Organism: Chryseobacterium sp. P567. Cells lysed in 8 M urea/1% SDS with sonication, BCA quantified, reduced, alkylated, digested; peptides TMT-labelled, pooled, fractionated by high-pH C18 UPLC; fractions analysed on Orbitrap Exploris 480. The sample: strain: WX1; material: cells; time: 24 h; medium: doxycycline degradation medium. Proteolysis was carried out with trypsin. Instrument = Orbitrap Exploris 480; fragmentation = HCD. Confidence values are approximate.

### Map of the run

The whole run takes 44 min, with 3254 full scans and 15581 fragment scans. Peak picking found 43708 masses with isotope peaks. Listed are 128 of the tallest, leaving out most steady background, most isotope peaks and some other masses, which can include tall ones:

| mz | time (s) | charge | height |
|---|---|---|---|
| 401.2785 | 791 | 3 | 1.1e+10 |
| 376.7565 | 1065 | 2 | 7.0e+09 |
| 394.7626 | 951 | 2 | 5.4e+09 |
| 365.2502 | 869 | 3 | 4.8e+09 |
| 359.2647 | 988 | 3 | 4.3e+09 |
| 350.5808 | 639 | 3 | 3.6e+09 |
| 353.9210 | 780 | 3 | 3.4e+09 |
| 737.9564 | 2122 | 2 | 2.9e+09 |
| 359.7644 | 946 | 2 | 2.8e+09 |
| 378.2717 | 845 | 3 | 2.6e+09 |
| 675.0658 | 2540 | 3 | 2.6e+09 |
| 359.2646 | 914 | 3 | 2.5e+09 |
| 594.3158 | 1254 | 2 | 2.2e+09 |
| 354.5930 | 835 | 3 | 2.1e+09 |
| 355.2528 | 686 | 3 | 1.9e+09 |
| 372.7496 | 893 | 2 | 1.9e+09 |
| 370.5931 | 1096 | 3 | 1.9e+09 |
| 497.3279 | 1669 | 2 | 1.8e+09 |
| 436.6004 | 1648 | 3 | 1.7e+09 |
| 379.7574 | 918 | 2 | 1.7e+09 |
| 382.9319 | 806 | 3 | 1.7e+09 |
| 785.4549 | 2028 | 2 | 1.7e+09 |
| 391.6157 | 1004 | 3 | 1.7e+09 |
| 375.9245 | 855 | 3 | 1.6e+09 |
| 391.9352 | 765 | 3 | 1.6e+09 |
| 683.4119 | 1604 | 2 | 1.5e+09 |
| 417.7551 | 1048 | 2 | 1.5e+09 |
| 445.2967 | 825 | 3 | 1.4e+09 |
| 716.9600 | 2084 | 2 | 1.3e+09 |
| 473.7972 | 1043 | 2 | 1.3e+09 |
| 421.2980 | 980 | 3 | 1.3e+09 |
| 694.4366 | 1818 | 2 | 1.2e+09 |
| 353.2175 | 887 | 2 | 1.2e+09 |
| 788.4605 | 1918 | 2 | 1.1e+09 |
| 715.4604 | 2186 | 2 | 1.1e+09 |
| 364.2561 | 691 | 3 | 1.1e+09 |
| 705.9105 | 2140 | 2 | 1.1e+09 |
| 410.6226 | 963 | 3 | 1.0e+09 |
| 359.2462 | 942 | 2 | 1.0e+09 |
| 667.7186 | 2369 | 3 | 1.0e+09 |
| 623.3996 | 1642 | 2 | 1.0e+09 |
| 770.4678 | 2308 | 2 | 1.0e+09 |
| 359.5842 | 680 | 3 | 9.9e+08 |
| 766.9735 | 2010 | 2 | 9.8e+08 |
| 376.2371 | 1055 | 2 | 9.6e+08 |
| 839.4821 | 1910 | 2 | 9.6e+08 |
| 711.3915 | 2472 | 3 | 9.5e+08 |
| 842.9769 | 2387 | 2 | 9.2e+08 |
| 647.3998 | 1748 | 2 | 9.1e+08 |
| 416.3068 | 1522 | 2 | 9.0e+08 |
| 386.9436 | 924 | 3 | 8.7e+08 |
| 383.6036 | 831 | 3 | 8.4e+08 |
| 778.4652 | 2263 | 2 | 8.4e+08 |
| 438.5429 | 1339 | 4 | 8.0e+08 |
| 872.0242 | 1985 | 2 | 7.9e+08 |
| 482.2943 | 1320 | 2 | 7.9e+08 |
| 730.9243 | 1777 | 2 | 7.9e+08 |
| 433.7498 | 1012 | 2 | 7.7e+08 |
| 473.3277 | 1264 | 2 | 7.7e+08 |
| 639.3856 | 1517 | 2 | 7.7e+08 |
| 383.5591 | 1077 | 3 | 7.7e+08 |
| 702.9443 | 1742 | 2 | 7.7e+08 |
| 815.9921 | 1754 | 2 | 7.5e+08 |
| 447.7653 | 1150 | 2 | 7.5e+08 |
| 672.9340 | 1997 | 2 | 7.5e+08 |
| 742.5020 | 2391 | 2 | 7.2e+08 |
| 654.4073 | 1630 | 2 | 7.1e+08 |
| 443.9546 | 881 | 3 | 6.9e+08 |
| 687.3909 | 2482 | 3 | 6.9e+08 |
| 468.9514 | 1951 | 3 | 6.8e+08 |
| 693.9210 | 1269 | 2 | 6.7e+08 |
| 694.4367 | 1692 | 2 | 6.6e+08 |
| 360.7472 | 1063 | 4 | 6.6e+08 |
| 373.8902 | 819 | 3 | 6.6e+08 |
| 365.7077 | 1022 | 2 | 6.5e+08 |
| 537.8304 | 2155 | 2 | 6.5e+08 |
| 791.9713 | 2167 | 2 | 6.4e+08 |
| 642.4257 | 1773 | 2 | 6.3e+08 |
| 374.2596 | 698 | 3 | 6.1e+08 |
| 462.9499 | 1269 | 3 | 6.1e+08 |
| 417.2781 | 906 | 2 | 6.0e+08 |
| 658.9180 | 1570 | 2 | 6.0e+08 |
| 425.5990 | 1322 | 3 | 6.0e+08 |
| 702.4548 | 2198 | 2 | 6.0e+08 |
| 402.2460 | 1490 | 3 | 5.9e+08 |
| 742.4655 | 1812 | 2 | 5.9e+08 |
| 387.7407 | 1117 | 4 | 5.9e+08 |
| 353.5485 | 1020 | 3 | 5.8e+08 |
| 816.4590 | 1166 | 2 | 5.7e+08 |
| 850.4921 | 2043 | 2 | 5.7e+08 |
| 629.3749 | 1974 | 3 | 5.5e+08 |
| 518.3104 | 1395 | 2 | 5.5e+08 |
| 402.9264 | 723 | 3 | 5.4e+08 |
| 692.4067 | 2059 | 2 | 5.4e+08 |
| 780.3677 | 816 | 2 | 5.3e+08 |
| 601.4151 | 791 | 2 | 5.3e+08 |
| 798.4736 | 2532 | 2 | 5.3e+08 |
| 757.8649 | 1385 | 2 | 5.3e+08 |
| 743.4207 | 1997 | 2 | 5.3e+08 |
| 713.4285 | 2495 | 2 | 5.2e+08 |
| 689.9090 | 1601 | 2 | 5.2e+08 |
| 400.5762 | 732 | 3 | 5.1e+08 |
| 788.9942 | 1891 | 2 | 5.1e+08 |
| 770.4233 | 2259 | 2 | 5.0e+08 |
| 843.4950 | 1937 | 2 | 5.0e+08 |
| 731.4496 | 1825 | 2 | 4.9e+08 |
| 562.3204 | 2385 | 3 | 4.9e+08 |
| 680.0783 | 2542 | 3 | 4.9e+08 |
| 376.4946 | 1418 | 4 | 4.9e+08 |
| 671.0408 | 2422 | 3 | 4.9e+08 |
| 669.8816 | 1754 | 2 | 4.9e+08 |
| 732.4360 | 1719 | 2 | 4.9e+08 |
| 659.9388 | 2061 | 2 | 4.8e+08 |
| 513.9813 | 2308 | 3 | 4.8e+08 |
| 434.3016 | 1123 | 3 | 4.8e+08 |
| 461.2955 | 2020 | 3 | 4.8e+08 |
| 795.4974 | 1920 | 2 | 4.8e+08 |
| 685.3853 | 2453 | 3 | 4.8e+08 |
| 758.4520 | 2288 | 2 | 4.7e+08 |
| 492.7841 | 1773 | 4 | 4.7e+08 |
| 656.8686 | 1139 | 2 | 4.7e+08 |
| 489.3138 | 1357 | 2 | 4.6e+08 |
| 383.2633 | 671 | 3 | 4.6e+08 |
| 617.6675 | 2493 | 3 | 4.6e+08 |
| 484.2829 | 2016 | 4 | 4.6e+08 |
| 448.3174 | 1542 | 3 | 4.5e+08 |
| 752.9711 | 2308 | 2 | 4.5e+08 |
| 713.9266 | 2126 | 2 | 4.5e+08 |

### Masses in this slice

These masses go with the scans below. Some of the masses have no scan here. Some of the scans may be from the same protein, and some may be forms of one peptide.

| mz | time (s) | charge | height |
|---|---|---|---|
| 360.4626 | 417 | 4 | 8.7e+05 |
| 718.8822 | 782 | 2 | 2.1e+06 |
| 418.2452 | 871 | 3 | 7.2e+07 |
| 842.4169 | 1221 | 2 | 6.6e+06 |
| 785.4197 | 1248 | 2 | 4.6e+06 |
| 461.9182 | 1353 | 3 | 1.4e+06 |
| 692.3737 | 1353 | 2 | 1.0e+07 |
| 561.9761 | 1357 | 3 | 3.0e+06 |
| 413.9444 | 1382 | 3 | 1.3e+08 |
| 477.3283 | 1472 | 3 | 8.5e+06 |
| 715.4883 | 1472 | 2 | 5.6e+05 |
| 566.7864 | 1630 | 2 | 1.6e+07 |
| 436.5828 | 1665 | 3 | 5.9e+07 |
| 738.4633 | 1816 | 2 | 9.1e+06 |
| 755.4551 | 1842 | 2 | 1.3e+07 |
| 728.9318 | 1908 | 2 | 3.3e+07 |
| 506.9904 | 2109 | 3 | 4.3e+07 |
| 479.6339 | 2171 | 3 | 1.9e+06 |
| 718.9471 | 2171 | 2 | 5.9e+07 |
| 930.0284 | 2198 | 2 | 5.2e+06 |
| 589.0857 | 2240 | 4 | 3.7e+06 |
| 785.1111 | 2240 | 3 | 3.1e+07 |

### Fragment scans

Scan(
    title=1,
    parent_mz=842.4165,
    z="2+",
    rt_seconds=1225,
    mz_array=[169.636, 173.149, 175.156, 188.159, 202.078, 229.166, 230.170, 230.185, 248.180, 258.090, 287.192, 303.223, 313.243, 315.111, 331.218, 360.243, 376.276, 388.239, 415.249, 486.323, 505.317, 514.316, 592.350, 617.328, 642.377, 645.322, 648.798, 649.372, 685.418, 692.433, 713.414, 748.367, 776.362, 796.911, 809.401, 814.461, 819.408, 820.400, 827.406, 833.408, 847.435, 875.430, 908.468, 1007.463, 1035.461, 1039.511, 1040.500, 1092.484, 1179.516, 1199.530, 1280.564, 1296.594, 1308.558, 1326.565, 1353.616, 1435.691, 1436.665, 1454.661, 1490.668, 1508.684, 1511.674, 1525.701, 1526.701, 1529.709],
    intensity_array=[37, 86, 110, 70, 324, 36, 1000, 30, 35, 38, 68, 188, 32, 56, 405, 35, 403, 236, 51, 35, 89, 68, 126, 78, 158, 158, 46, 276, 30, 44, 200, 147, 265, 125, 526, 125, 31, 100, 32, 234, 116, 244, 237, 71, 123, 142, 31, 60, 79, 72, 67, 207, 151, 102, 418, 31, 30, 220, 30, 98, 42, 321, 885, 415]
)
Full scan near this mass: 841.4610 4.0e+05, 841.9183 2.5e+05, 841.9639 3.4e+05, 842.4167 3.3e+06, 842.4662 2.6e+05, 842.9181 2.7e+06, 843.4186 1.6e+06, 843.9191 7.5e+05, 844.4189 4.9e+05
Assignments: 230.170 [intact tag], 809.401 [y5], 1353.616 [y10], 331.218 [b1], 376.276 [y1], 649.372 [y4], 776.362 [b5], 875.430 [b6], 908.468 [y6], 388.239 [b2], 833.408 [precursor-H2O^2+], 1296.594 [y9], 303.223 [a1], 645.322 [b4], 1308.558 [b10], 748.367 [a5], 1039.511 [y7], 592.350 [y3], 1035.461 [b7], 847.435 [a6], 505.317 [y2], 1179.516 [b9], 617.328 [a4], 1007.463 [a7], 1280.564 [a10], 1092.484 [b8], 315.111 [int. GPC(+57.02)], 648.798 [y9^2+], 258.090 [int. PC(+57.02)], 360.243 [a2]
Peptide: (+229.16)-TGPC(+57.02)MVC(+57.02)GSEK(+229.16)
Match probability: 99%

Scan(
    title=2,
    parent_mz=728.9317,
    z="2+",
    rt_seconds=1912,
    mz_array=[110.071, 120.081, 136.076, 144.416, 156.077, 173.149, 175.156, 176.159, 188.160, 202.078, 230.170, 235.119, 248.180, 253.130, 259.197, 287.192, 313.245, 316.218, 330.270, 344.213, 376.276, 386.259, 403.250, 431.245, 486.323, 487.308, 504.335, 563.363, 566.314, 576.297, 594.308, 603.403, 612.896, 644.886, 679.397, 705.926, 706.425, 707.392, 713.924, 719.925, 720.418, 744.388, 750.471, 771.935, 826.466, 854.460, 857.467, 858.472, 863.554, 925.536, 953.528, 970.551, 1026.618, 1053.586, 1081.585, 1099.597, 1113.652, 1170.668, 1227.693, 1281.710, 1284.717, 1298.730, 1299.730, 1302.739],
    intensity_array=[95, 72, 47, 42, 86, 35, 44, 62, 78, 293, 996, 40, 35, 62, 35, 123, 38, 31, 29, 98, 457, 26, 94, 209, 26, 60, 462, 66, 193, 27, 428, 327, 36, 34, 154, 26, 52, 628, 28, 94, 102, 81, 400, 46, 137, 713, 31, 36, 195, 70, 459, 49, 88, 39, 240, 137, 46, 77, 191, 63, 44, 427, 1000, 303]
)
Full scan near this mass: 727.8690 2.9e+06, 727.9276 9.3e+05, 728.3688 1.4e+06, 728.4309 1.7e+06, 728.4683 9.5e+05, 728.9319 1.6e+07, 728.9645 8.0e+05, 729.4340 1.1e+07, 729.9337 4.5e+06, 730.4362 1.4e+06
Assignments: 230.170 [intact tag], 854.460 [b6], 707.392 [b5], 504.335 [y2], 953.528 [b7], 376.276 [y1], 594.308 [b4], 750.471 [y4], 603.403 [y3], 1081.585 [b8], 431.245 [b3], 863.554 [y5], 566.314 [a4], 679.397 [a5], 826.466 [a6], 287.192 [b1], 720.418 [precursor-NH3^2+], 344.213 [b2], 719.925 [precursor-H2O^2+], 403.250 [a3], 1026.618 [y6], 1170.668 [y8], 120.081 [immonium F], 925.536 [a7], 487.308 [y2-NH3], 136.076 [immonium Y], 1113.652 [y7], 1053.586 [a8], 259.197 [a1], 316.218 [a2], 576.297 [b4-H2O], 486.323 [y2-H2O]
Peptide: (+229.16)-GGSYLFVQK(+229.16)
Match probability: 99%

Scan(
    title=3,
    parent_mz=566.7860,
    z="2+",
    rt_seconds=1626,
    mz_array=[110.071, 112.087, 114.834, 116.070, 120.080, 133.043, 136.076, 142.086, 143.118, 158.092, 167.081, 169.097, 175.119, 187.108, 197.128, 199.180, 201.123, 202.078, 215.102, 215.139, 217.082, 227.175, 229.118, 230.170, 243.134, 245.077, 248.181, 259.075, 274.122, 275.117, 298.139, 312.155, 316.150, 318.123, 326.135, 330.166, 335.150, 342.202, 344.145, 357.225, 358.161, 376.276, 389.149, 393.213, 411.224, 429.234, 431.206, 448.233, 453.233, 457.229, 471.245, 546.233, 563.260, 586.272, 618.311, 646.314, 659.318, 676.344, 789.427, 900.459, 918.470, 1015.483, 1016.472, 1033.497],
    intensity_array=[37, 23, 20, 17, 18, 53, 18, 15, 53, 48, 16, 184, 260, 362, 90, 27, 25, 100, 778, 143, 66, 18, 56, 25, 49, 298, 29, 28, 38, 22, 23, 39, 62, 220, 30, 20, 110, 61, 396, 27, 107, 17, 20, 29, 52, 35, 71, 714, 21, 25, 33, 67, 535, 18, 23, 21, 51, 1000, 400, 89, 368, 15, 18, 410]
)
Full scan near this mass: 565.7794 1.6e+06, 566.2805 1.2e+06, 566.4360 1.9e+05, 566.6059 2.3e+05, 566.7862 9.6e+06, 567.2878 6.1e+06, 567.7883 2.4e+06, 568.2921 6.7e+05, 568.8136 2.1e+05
Assignments: 676.344 [y5], 215.102 [b2], 448.233 [y3], 563.260 [y4], 1033.497 [y8], 789.427 [y6], 344.145 [b3], 918.470 [y7], 187.108 [a2], 245.077 [int. DE], 175.119 [y1], 318.123 [y2-NH3], 215.139 [int. EI-CO], 335.150 [y2], 358.161 [int. DEI], 900.459 [y7-H2O], 431.206 [y3-NH3], 546.233 [y4-NH3], 217.082 [int. DE-CO], 316.150 [a3], 342.202 [int. ILD], 229.118 [int. LD], 133.043 [immonium C(cam)], 659.318 [y5-NH3], 243.134 [int. EI], 158.092 [y1-NH3], 274.122 [int. LC(+57.02)], 429.234 [a4], 471.245 [int. DEIL], 326.135 [b3-H2O], 199.180 [int. IL-CO], 457.229 [b4], 201.123 [int. LD-CO], 112.087 [immonium R-NH3], 389.149 [int. DLC(+57.02)], 330.166 [y5-NH3^2+], 1016.472 [y8-NH3], 227.175 [int. IL], 1015.483 [y8-H2O]
Peptide: VDEILDLC(+57.02)R
Match probability: 99%

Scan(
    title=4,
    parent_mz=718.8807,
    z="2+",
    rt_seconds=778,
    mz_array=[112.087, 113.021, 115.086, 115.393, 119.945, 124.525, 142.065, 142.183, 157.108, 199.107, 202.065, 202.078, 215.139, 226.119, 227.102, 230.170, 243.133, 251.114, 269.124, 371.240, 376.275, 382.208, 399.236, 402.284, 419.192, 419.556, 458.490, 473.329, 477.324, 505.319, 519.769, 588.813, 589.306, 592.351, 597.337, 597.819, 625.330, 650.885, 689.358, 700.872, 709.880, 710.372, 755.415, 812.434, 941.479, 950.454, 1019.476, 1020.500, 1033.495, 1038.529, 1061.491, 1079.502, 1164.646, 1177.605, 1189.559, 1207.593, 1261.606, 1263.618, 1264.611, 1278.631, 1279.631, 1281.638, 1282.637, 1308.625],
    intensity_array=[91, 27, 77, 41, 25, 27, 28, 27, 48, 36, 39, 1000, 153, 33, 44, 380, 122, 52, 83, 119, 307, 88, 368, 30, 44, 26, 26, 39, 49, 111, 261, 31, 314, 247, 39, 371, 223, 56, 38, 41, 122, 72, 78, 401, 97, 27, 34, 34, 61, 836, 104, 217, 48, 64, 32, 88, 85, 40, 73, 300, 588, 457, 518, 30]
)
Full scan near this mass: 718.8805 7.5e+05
Assignments: 1038.529 [y7], 812.434 [y5], 230.170 [intact tag], 597.819 [y8^2+], 399.236 [b3], 589.306 [y8-NH3^2+], 376.275 [y1], 519.769 [y7^2+], 592.351 [y3], 625.330 [b5], 215.139 [a2], 709.880 [precursor-H2O^2+], 243.133 [b2], 371.240 [a3], 505.319 [y2], 1061.491 [b9], 941.479 [y6], 112.087 [immonium R-NH3], 382.208 [b3-NH3], 755.415 [y4], 710.372 [precursor-NH3^2+], 1177.605 [y8-NH3], 1033.495 [a9], 227.102 [int. PE], 597.337 [a5], 199.107 [int. PE-CO], 588.813 [y8-H2O^2+]
Peptide: LERPEGYSEK(+229.16)
Match probability: 99%

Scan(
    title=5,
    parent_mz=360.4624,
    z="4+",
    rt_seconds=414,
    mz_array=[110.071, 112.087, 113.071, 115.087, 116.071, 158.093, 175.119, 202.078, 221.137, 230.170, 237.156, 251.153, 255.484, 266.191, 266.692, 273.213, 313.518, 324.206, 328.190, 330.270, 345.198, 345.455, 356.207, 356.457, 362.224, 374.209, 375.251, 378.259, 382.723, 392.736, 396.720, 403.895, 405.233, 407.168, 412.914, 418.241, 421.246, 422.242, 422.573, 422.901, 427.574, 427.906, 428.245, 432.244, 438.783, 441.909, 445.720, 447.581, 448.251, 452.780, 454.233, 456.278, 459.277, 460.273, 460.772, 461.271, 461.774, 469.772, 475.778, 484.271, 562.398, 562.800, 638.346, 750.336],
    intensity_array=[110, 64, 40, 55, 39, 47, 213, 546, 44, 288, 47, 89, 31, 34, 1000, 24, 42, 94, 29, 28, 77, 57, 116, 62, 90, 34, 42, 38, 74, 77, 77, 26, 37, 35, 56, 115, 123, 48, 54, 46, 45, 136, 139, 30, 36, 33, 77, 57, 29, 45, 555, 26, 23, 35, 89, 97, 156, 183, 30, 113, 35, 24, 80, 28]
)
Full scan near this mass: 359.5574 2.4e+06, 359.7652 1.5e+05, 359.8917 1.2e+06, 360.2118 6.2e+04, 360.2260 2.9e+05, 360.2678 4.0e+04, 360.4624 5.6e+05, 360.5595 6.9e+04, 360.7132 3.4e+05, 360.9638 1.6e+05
Assignments: 266.692 [y2^2+], 454.233 [b6^2+], 230.170 [intact tag], 175.119 [y1], 469.772 [y6^2+], 421.246 [y5^2+], 356.207 [precursor-NH3^4+], 484.271 [b2-NH3], 110.071 [immonium H], 461.271 [y6-H2O^2+ M+1], 324.206 [y3^2+], 460.772 [y6-H2O^2+], 251.153 [b2^2+], 638.346 [b4-NH3], 392.736 [y4^2+], 396.720 [b5^2+], 445.720 [b6-NH3^2+], 345.198 [b1], 112.087 [immonium R-NH3], 356.457 [precursor-NH3^4+ M+1], 422.573 [b7^3+ M+1], 422.242 [b7^3+], 158.093 [y1-NH3], 313.518 [y6^3+], 407.168 [int. PGHD], 328.190 [b4^2+]
Peptide: (+229.16)-DRPGHDK(+229.16)R
Match probability: 98%

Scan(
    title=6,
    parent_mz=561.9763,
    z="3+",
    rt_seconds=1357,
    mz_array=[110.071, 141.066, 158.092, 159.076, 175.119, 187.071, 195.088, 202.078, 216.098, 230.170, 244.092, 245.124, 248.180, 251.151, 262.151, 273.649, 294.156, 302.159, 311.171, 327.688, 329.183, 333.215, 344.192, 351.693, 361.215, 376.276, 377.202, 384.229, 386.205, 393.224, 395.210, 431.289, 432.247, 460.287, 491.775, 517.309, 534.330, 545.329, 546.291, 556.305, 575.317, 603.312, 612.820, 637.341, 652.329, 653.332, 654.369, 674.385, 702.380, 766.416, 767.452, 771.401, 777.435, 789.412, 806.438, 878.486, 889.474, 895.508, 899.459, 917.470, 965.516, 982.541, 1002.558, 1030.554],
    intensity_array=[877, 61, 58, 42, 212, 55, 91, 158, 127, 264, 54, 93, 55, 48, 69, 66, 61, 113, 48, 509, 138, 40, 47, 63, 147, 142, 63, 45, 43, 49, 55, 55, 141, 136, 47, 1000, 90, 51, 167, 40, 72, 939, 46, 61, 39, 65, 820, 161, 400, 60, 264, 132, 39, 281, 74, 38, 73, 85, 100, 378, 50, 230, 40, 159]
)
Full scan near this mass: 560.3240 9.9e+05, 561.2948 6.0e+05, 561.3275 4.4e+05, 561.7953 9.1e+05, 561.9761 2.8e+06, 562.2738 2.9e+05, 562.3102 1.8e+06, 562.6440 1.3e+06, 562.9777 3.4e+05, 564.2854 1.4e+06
Assignments: 517.309 [y5], 603.312 [b4], 110.071 [immonium H], 654.369 [y6], 327.688 [y6^2+], 702.380 [b5], 917.470 [b7], 789.412 [b6], 230.170 [intact tag], 767.452 [y7], 982.541 [y9], 175.119 [y1], 546.291 [b3], 674.385 [a5], 1030.554 [b8], 361.215 [b1], 432.247 [b2], 329.183 [int. SQL], 460.287 [y4], 771.401 [b6-H2O], 216.098 [int. SQ], 899.459 [b7-H2O], 245.124 [y2-NH3], 195.088 [int. HG], 895.508 [y8], 889.474 [a7], 575.317 [a4], 262.151 [y2], 294.156 [int. HGV], 637.341 [y6-NH3], 158.092 [y1-NH3], 965.516 [y9-NH3], 393.224 [int. HGVV], 251.151 [int. LH], 311.171 [int. SQL-H2O], 344.192 [y3-NH3], 491.775 [y9^2+], 612.820 [b10^2+], 384.229 [y7^2+], 333.215 [a1], 1002.558 [a8], 556.305 [precursor-NH3^3+], 878.486 [y8-NH3]
Peptide: (+229.16)-MANGVSQLHGVVSR
Match probability: 99%

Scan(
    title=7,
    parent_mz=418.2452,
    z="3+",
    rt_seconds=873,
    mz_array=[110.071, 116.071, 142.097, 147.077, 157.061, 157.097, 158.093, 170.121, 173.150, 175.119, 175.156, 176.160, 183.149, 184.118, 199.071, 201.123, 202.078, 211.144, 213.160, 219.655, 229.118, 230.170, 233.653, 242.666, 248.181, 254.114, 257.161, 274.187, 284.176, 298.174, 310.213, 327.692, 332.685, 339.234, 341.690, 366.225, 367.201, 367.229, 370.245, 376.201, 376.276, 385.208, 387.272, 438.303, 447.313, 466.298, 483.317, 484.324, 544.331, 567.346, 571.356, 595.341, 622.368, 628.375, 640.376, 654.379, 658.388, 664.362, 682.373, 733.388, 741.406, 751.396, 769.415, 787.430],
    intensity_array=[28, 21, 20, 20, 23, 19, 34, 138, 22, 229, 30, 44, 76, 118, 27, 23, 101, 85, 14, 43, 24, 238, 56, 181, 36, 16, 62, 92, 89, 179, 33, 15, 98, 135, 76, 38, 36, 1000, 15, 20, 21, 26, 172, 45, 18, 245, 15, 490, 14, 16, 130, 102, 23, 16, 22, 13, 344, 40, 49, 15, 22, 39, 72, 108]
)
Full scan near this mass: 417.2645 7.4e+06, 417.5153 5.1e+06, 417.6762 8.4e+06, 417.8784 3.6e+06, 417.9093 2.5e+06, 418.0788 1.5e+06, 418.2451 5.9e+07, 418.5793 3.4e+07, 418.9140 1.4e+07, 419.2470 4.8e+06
Assignments: 367.229 [b1], 484.324 [y4], 658.388 [y6], 466.298 [b2], 230.170 [intact tag], 175.119 [y1], 242.666 [y4^2+], 298.174 [b3^2+], 387.272 [y3], 339.234 [a1], 571.356 [y5], 184.118 [b1^2+], 787.430 [y7], 595.341 [b3], 332.685 [b4-H2O^2+], 274.187 [y2], 211.144 [int. PL], 183.149 [int. PL-CO], 341.690 [b4^2+], 257.161 [y2-NH3], 233.653 [b2^2+], 682.373 [b4], 438.303 [a2], 664.362 [b4-H2O], 751.396 [b5-H2O], 158.093 [y1-NH3], 310.213 [int. PLV], 110.071 [immonium H], 385.208 [b5^2+], 229.118 [int. VE], 201.123 [int. VE-CO], 640.376 [y6-H2O], 376.201 [b5-H2O^2+], 567.346 [a3], 370.245 [y3-NH3], 213.160 [int. LV], 654.379 [a4]
Peptide: (+229.16)-HVESSPLVR
Match probability: 99%

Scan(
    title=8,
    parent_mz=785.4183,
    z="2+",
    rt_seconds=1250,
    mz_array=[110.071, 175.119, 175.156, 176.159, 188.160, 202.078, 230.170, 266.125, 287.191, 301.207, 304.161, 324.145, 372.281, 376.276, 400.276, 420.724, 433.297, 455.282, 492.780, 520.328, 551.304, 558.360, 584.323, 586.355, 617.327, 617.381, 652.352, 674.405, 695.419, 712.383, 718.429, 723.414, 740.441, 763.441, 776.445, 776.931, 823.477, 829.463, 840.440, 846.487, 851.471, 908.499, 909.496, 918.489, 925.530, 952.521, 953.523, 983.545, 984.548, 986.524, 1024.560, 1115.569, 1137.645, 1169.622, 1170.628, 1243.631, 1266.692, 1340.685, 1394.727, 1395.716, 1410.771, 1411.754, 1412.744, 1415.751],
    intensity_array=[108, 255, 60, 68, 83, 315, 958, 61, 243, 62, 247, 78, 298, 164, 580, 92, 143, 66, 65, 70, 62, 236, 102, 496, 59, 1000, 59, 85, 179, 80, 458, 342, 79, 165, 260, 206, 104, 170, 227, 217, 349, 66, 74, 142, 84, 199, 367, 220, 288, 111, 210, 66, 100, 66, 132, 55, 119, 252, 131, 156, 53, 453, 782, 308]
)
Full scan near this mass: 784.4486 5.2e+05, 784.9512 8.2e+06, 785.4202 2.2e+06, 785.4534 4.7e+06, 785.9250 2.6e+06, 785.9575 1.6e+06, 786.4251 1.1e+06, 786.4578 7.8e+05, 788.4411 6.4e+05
Assignments: 230.170 [intact tag], 953.523 [b6], 175.119 [y1], 304.161 [y2], 840.440 [b5], 1024.560 [b7], 1395.716 [b10], 1266.692 [b9], 986.524 [y8], 584.323 [b3], 1137.645 [b8], 925.530 [a6], 712.383 [b4], 455.282 [b2], 1115.569 [y9], 617.327 [y5], 1243.631 [y10]
Peptide: (+229.16)-PQEQQIAIEER
Match probability: 90%

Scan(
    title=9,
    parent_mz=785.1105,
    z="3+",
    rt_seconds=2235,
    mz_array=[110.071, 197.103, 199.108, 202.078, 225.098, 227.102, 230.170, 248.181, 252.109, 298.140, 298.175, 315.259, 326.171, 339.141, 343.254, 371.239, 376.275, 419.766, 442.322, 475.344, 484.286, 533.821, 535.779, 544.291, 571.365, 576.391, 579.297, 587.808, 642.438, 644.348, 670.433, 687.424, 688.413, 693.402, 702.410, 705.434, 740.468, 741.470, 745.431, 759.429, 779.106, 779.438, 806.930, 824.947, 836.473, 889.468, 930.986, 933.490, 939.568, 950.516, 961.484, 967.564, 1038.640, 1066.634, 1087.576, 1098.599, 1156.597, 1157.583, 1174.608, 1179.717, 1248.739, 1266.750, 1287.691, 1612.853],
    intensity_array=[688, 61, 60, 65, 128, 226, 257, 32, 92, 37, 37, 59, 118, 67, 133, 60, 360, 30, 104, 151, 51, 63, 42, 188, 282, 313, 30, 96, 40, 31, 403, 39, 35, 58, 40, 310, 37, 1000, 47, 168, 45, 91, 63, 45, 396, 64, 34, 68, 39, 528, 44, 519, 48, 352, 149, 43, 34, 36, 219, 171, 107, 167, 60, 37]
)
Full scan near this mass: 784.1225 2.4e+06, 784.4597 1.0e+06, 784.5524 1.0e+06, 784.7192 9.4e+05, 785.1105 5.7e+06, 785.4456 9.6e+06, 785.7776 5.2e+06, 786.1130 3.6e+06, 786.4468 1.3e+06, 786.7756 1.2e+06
Assignments: 741.470 [b5], 110.071 [immonium H], 950.516 [y6], 967.564 [b7], 670.433 [b4], 836.473 [y5], 376.275 [y1], 1066.634 [b8], 576.391 [y3], 705.434 [y4], 571.365 [b3], 230.170 [intact tag], 227.102 [int. PE], 1174.608 [y8], 544.291 [y7^2+], 1179.717 [b9], 759.429 [b12^2+], 1266.750 [b10], 475.344 [y2], 1087.576 [y7], 343.254 [b1], 225.098 [int. SH], 326.171 [int. PEV], 1248.739 [b10-H2O], 442.322 [b2], 587.808 [y8^2+], 252.109 [int. HN], 779.438 [precursor-NH3^3+], 933.490 [y6-NH3], 339.141 [int. SHN], 889.468 [b14^2+], 806.930 [y12^2+], 197.103 [int. SH-CO], 199.108 [int. PE-CO], 1287.691 [y9], 315.259 [a1], 693.402 [b11-H2O^2+], 1038.640 [a8], 824.947 [b13^2+], 779.106 [precursor-H2O^3+], 535.779 [y7-NH3^2+], 642.438 [a4], 702.410 [b11^2+], 687.424 [y4-H2O], 939.568 [a7], 298.140 [int. APE], 1612.853 [y12], 1157.583 [y8-NH3], 688.413 [y4-NH3], 1156.597 [y8-H2O], 930.986 [b15-H2O^2+], 644.348 [y9^2+], 579.297 [y8-NH3^2+]
Peptide: (+229.16)-LVEVAPEVISHNMETVK(+229.16)
Match probability: 99%

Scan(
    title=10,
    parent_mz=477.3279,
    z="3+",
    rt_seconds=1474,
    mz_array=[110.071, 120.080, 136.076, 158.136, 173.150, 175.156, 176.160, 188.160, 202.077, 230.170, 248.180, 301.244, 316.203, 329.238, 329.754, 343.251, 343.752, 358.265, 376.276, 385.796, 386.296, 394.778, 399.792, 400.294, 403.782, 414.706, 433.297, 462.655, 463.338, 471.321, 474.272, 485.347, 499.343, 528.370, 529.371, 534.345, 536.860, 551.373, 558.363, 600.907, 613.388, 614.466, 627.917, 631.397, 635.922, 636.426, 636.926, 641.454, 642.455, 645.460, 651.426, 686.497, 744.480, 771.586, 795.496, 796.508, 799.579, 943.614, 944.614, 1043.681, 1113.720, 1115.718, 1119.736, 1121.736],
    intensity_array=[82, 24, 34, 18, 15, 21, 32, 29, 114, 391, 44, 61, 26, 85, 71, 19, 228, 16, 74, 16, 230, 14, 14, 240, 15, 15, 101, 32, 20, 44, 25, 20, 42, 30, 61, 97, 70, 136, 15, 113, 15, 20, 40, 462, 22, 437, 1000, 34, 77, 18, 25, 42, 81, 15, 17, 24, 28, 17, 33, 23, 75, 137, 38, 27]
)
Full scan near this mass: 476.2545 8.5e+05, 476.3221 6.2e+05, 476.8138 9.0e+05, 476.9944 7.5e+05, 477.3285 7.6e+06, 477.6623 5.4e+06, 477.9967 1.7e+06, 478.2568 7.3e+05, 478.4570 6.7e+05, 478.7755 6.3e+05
Assignments: 631.397 [y4], 230.170 [intact tag], 400.294 [b3^2+], 343.752 [b2^2+], 551.373 [y6^2+], 433.297 [y2], 534.345 [y3], 329.238 [b1], 744.480 [y5], 376.276 [y1], 301.244 [a1], 471.321 [precursor-H2O^3+], 499.343 [b5^2+], 686.497 [b2], 799.579 [b3], 316.203 [y4^2+], 358.265 [y1-H2O], 771.586 [a3], 613.388 [y4-H2O]
Peptide: (+229.16)-VK(+229.16)LPTGK(+229.16)
Match probability: 99%

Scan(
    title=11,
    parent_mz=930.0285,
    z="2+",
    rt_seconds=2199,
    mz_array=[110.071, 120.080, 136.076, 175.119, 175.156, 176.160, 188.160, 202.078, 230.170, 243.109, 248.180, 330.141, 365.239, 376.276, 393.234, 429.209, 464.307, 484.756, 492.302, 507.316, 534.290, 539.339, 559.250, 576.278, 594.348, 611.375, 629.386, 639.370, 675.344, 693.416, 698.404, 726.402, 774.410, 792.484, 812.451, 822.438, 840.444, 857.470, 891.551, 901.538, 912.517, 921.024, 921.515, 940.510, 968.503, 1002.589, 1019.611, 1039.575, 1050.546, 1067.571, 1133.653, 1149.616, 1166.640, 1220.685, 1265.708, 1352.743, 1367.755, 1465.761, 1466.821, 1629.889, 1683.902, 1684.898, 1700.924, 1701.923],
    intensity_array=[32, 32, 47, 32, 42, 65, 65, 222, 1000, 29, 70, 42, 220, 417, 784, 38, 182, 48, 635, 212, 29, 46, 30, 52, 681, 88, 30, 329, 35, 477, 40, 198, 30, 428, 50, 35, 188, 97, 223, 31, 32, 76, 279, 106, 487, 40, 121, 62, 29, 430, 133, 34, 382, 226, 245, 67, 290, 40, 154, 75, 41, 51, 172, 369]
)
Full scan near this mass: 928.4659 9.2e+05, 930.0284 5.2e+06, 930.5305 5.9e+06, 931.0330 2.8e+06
Assignments: 230.170 [intact tag], 393.234 [b1], 594.348 [y3], 492.302 [b2], 968.503 [b6], 693.416 [y4], 1067.571 [b7], 792.484 [y5], 376.276 [y1], 1166.640 [b8], 639.370 [b3], 1367.755 [y10], 921.515 [precursor-NH3^2+], 1265.708 [b9], 1220.685 [y9], 891.551 [y6], 365.239 [a1], 507.316 [y2], 726.402 [b4], 840.444 [b5], 464.307 [a2], 1466.821 [y11], 1133.653 [y8], 1019.611 [y7], 940.510 [a6], 611.375 [a3], 921.024 [precursor-H2O^2+], 1352.743 [b10], 1039.575 [a7], 812.451 [a5], 136.076 [immonium Y], 330.141 [int. SNQ], 698.404 [a4], 1465.761 [b11-H2O], 1002.589 [y7-NH3], 429.209 [int. SNQV], 822.438 [b5-H2O], 1149.616 [b8-NH3], 120.080 [immonium F], 1050.546 [b7-NH3], 243.109 [int. NQ]
Peptide: (+229.16)-YVFSNQVVVSMK(+229.16)
Match probability: 99%

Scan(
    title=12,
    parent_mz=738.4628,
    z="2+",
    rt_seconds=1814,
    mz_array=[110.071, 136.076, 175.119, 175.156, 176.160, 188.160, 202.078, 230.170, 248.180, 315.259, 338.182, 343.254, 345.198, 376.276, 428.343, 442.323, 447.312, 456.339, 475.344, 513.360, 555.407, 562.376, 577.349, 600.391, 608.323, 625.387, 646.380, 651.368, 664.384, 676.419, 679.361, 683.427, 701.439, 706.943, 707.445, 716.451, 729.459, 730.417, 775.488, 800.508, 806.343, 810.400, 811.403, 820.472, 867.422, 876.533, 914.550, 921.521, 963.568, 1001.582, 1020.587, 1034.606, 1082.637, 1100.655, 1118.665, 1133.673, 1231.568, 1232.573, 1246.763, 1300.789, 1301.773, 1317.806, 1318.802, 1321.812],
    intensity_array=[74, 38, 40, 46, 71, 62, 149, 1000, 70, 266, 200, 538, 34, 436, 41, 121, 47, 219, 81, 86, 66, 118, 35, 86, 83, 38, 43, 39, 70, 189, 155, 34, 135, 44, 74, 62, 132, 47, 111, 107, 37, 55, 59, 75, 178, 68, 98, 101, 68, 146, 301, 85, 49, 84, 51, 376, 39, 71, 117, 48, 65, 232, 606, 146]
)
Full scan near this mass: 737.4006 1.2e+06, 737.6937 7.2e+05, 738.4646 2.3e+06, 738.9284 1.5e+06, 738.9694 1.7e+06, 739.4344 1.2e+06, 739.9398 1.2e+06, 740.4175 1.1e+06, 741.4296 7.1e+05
Assignments: 230.170 [intact tag], 343.254 [b1], 376.276 [y1], 1133.673 [y9], 1020.587 [y8], 315.259 [a1], 456.339 [b2], 676.419 [y4], 1001.582 [b8], 701.439 [b5], 729.459 [precursor-H2O^2+], 562.376 [y3], 775.488 [y5], 800.508 [b6], 914.550 [b7], 513.360 [b3], 600.391 [b4], 1100.655 [b9], 475.344 [y2], 876.533 [y6], 963.568 [y7], 1082.637 [b9-H2O], 428.343 [a2], 683.427 [b5-H2O]
Peptide: (+229.16)-LLGSTVNSVK(+229.16)
Match probability: 99%

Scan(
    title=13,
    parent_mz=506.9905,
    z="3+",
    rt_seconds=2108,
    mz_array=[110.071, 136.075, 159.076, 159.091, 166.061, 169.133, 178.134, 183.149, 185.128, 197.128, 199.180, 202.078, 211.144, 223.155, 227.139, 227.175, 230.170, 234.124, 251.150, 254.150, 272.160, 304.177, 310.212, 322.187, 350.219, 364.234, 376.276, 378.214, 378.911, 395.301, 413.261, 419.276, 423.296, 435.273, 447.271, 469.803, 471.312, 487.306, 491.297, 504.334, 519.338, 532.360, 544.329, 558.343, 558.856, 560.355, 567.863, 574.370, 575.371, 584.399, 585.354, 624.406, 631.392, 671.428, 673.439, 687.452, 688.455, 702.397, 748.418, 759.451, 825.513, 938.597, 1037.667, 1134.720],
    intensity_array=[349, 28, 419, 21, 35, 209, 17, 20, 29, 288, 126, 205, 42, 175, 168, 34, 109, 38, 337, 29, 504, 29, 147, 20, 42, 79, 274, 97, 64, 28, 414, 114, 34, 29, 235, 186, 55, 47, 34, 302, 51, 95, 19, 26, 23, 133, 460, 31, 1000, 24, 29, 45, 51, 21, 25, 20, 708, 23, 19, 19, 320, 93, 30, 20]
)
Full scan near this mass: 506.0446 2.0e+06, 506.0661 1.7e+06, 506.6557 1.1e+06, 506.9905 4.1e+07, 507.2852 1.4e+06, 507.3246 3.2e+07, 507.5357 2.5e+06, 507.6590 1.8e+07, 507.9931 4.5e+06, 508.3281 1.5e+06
Assignments: 575.371 [y3], 688.455 [y4], 272.160 [b3], 567.863 [y8^2+], 159.076 [b2], 413.261 [y5^2+], 110.071 [immonium H], 251.150 [int. LH], 825.513 [y5], 504.334 [y2], 197.128 [int. PV], 376.276 [y1], 447.271 [int. PVLH], 169.133 [int. PV-CO], 469.803 [y6^2+], 223.155 [int. LH-CO], 310.212 [int. LPV], 560.355 [int. PVLHL], 199.180 [int. LL-CO], 230.170 [intact tag], 938.597 [y6], 364.234 [int. LHL], 519.338 [y7^2+], 631.392 [int. PVLHLA], 487.306 [y2-NH3], 624.406 [y9^2+], 350.219 [int. VLH], 211.144 [int. LP], 227.175 [int. LL], 423.296 [int. LLPV], 1037.667 [y7], 435.273 [int. LHLA], 185.128 [int. AL], 254.150 [b3-H2O], 558.343 [y3-NH3], 671.428 [y4-NH3], 322.187 [int. HLA], 1134.720 [y8], 183.149 [int. LP-CO]
Peptide: SALLPVLHLAQK(+229.16)
Match probability: 50%
Other contenders: SALIPVLHLAQK(+229.16) (50%)
I/L variants: identical fragment masses.

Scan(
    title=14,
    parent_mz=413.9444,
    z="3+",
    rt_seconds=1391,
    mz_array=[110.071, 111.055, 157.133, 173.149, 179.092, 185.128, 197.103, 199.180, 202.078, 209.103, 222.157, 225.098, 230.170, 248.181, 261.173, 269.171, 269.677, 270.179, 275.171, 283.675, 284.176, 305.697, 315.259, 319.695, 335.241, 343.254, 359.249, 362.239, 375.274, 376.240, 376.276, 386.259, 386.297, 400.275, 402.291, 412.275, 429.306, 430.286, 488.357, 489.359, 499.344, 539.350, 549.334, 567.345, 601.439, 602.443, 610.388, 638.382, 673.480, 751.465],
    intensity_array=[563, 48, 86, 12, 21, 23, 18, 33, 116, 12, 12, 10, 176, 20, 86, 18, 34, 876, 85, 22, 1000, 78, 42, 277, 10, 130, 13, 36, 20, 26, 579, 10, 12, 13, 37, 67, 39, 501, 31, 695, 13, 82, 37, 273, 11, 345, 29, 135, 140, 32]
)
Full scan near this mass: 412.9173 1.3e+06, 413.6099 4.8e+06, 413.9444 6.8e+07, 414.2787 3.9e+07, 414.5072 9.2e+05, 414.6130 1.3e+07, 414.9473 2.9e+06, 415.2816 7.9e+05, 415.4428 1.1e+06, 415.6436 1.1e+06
Assignments: 284.176 [b3^2+], 489.359 [y2], 376.276 [y1], 110.071 [immonium H], 430.286 [b2], 602.443 [y3], 319.695 [b4^2+], 567.345 [b3], 230.170 [intact tag], 673.480 [y4], 638.382 [b4], 343.254 [b1], 157.133 [int. AL-CO], 275.171 [b3-H2O^2+], 539.350 [a3], 412.275 [b2-H2O], 315.259 [a1], 402.291 [a2], 549.334 [b3-H2O], 751.465 [b5], 610.388 [a4], 376.240 [b5^2+], 185.128 [int. AL], 197.103 [int. SH-CO], 359.249 [y1-NH3], 209.103 [int. HA], 225.098 [int. SH]
Peptide: (+229.16)-ISHALIK(+229.16)
Match probability: 99%

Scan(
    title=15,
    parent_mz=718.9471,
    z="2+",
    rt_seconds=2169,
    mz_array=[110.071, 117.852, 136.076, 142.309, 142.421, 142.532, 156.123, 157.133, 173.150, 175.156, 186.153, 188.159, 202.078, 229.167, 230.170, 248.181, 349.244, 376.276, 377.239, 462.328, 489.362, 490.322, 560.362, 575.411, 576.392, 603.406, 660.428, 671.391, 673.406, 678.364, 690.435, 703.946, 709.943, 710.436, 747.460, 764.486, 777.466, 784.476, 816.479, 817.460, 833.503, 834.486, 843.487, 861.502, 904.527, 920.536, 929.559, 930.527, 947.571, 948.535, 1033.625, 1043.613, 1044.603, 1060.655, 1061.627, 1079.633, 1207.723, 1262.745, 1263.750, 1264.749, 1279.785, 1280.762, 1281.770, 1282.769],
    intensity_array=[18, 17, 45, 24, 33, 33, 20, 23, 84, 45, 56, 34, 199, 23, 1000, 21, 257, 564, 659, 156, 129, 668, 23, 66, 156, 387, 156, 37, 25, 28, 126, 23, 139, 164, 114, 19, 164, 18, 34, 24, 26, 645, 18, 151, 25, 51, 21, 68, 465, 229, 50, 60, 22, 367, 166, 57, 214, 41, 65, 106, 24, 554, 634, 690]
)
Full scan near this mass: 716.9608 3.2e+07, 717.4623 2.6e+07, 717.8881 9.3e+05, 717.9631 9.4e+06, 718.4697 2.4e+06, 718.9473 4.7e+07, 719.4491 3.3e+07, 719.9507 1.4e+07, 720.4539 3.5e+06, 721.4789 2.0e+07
Assignments: 230.170 [intact tag], 490.322 [b2], 377.239 [b1], 834.486 [y6], 376.276 [y1], 947.571 [y7], 603.406 [b3], 1060.655 [y8], 349.244 [a1], 948.535 [b7], 1061.627 [b8], 777.466 [y5], 710.436 [precursor-NH3^2+], 576.392 [y3], 462.328 [a2], 660.428 [b4], 861.502 [b6], 709.943 [precursor-H2O^2+], 489.362 [y2], 690.435 [y4], 747.460 [b5], 930.527 [b7-H2O], 575.411 [a3], 1043.613 [b8-H2O], 920.536 [a7], 1033.625 [a8], 816.479 [y6-H2O], 833.503 [a6], 673.406 [y4-NH3], 817.460 [y6-NH3], 929.559 [y7-H2O], 843.487 [b6-H2O]
Peptide: (+229.16)-FLLGSNSIK(+229.16)
Match probability: 99%

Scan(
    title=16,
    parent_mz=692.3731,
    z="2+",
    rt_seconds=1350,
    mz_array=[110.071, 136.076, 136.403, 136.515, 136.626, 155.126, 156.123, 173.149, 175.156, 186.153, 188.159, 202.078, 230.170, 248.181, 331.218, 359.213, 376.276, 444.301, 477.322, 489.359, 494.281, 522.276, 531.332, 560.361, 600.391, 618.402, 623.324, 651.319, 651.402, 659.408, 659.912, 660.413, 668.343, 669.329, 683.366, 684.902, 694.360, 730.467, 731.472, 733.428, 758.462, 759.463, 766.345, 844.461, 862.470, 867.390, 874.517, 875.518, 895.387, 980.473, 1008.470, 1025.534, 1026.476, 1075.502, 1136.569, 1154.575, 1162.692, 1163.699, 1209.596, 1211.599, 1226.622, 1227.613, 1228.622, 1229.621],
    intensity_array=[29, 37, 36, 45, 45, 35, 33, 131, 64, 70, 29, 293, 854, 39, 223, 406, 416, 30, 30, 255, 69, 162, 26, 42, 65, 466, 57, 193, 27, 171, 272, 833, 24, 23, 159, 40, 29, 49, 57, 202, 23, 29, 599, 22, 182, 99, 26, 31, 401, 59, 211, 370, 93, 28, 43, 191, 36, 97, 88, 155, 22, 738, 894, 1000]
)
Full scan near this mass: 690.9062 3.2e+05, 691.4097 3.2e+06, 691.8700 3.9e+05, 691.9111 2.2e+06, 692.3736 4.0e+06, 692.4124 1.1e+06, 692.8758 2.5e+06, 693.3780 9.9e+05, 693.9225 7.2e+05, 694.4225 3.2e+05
Assignments: 230.170 [intact tag], 766.345 [b4], 618.402 [y3], 376.276 [y1], 359.213 [b1], 895.387 [b5], 1025.534 [y6], 489.359 [y2], 331.218 [a1], 1008.470 [b6], 733.428 [y4], 651.319 [b3], 862.470 [y5], 522.276 [b2], 683.366 [precursor-H2O^2+], 867.390 [a5], 494.281 [a2], 600.391 [y3-H2O], 980.473 [a6], 623.324 [a3], 136.076 [immonium Y], 844.461 [y5-H2O]
Peptide: (+229.16)-EYEDELK(+229.16)
Match probability: 99%

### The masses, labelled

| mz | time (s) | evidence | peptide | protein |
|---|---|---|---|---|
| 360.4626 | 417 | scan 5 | (+229.16)-DRPGHDK(+229.16)R | rfbB |
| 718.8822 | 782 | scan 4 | LERPEGYSEK(+229.16) | rfbB |
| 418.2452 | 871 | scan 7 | (+229.16)-HVESSPLVR | lipA |
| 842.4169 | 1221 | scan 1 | (+229.16)-TGPC(+57.02)MVC(+57.02)GSEK(+229.16) | NAD(P)H-dependent oxidoreductase subunit E (A0A411DPP5) |
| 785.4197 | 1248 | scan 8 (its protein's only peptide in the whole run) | (+229.16)-PQEQQIAIEER | Crp/Fnr family transcriptional regulator (A0A0N0IWI5) (rests on one peptide) |
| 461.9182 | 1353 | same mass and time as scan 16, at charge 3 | (+229.16)-EYEDELK(+229.16) | Universal stress protein (A0A411DTN8) |
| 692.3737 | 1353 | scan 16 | (+229.16)-EYEDELK(+229.16) | Universal stress protein (A0A411DTN8) |
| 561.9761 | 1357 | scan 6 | (+229.16)-MANGVSQLHGVVSR | glgP |
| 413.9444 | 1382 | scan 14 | (+229.16)-ISHALIK(+229.16) | Universal stress protein (A0A411DTN8) |
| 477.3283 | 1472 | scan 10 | (+229.16)-VK(+229.16)LPTGK(+229.16) | lipA |
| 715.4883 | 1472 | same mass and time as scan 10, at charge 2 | (+229.16)-VK(+229.16)LPTGK(+229.16) | lipA |
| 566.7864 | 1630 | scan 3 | VDEILDLC(+57.02)R | NAD(P)H-dependent oxidoreductase subunit E (A0A411DPP5) |
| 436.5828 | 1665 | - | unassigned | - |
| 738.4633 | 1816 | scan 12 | (+229.16)-LLGSTVNSVK(+229.16) | Pyruvate decarboxylase (A0A1N7QL25) |
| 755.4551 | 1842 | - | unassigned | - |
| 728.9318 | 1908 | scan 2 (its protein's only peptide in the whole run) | (+229.16)-GGSYLFVQK(+229.16) | Dyp-type peroxidase (A0A411DP59) (rests on one peptide) |
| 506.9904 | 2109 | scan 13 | SALLPVLHLAQK(+229.16) (I or L uncertain) | NAD(P)H-dependent oxidoreductase subunit E (A0A411DPP5) |
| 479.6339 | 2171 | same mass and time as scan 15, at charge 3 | (+229.16)-FLLGSNSIK(+229.16) | Universal stress protein (A0A411DTN8) |
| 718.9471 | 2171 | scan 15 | (+229.16)-FLLGSNSIK(+229.16) | Universal stress protein (A0A411DTN8) |
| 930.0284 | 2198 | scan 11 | (+229.16)-YVFSNQVVVSMK(+229.16) | Pyruvate decarboxylase (A0A1N7QL25) |
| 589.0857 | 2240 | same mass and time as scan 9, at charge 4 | (+229.16)-LVEVAPEVISHNMETVK(+229.16) | lipA |
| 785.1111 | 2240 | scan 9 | (+229.16)-LVEVAPEVISHNMETVK(+229.16) | lipA |

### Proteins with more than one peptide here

- Scans 1, 3 and 13: 3 peptides of NAD(P)H-dependent oxidoreductase subunit E (EU348_14195, A0A411DPP5, Chryseobacterium indologenes). These scans cover residues 29-40, 90-100 and 154-162 of its 169 residues.
- Scans 4 and 5: 2 peptides of dTDP-glucose 4,6-dehydratase (rfbB, A0A411DR57, Chryseobacterium indologenes). These scans cover residues 281-290 and 297-304 of its 359 residues.
- Scans 7, 9 and 10: 3 peptides of Lipoyl synthase (lipA, A0A1Z3VXC1, Chryseobacterium indologenes). These scans cover residues 18-24, 156-172 and 270-278 of its 288 residues.
- Scans 11 and 12: 2 peptides of Pyruvate decarboxylase (SAMN05421785_11365, A0A1N7QL25, Chryseobacterium gambrini). These scans cover residues 121-132 and 155-164 of its 189 residues.
- Scans 14, 15 and 16: 3 peptides of Universal stress protein (EU348_21840, A0A411DTN8, Chryseobacterium indologenes). These scans cover residues 63-69, 132-140 and 177-183 of its 291 residues.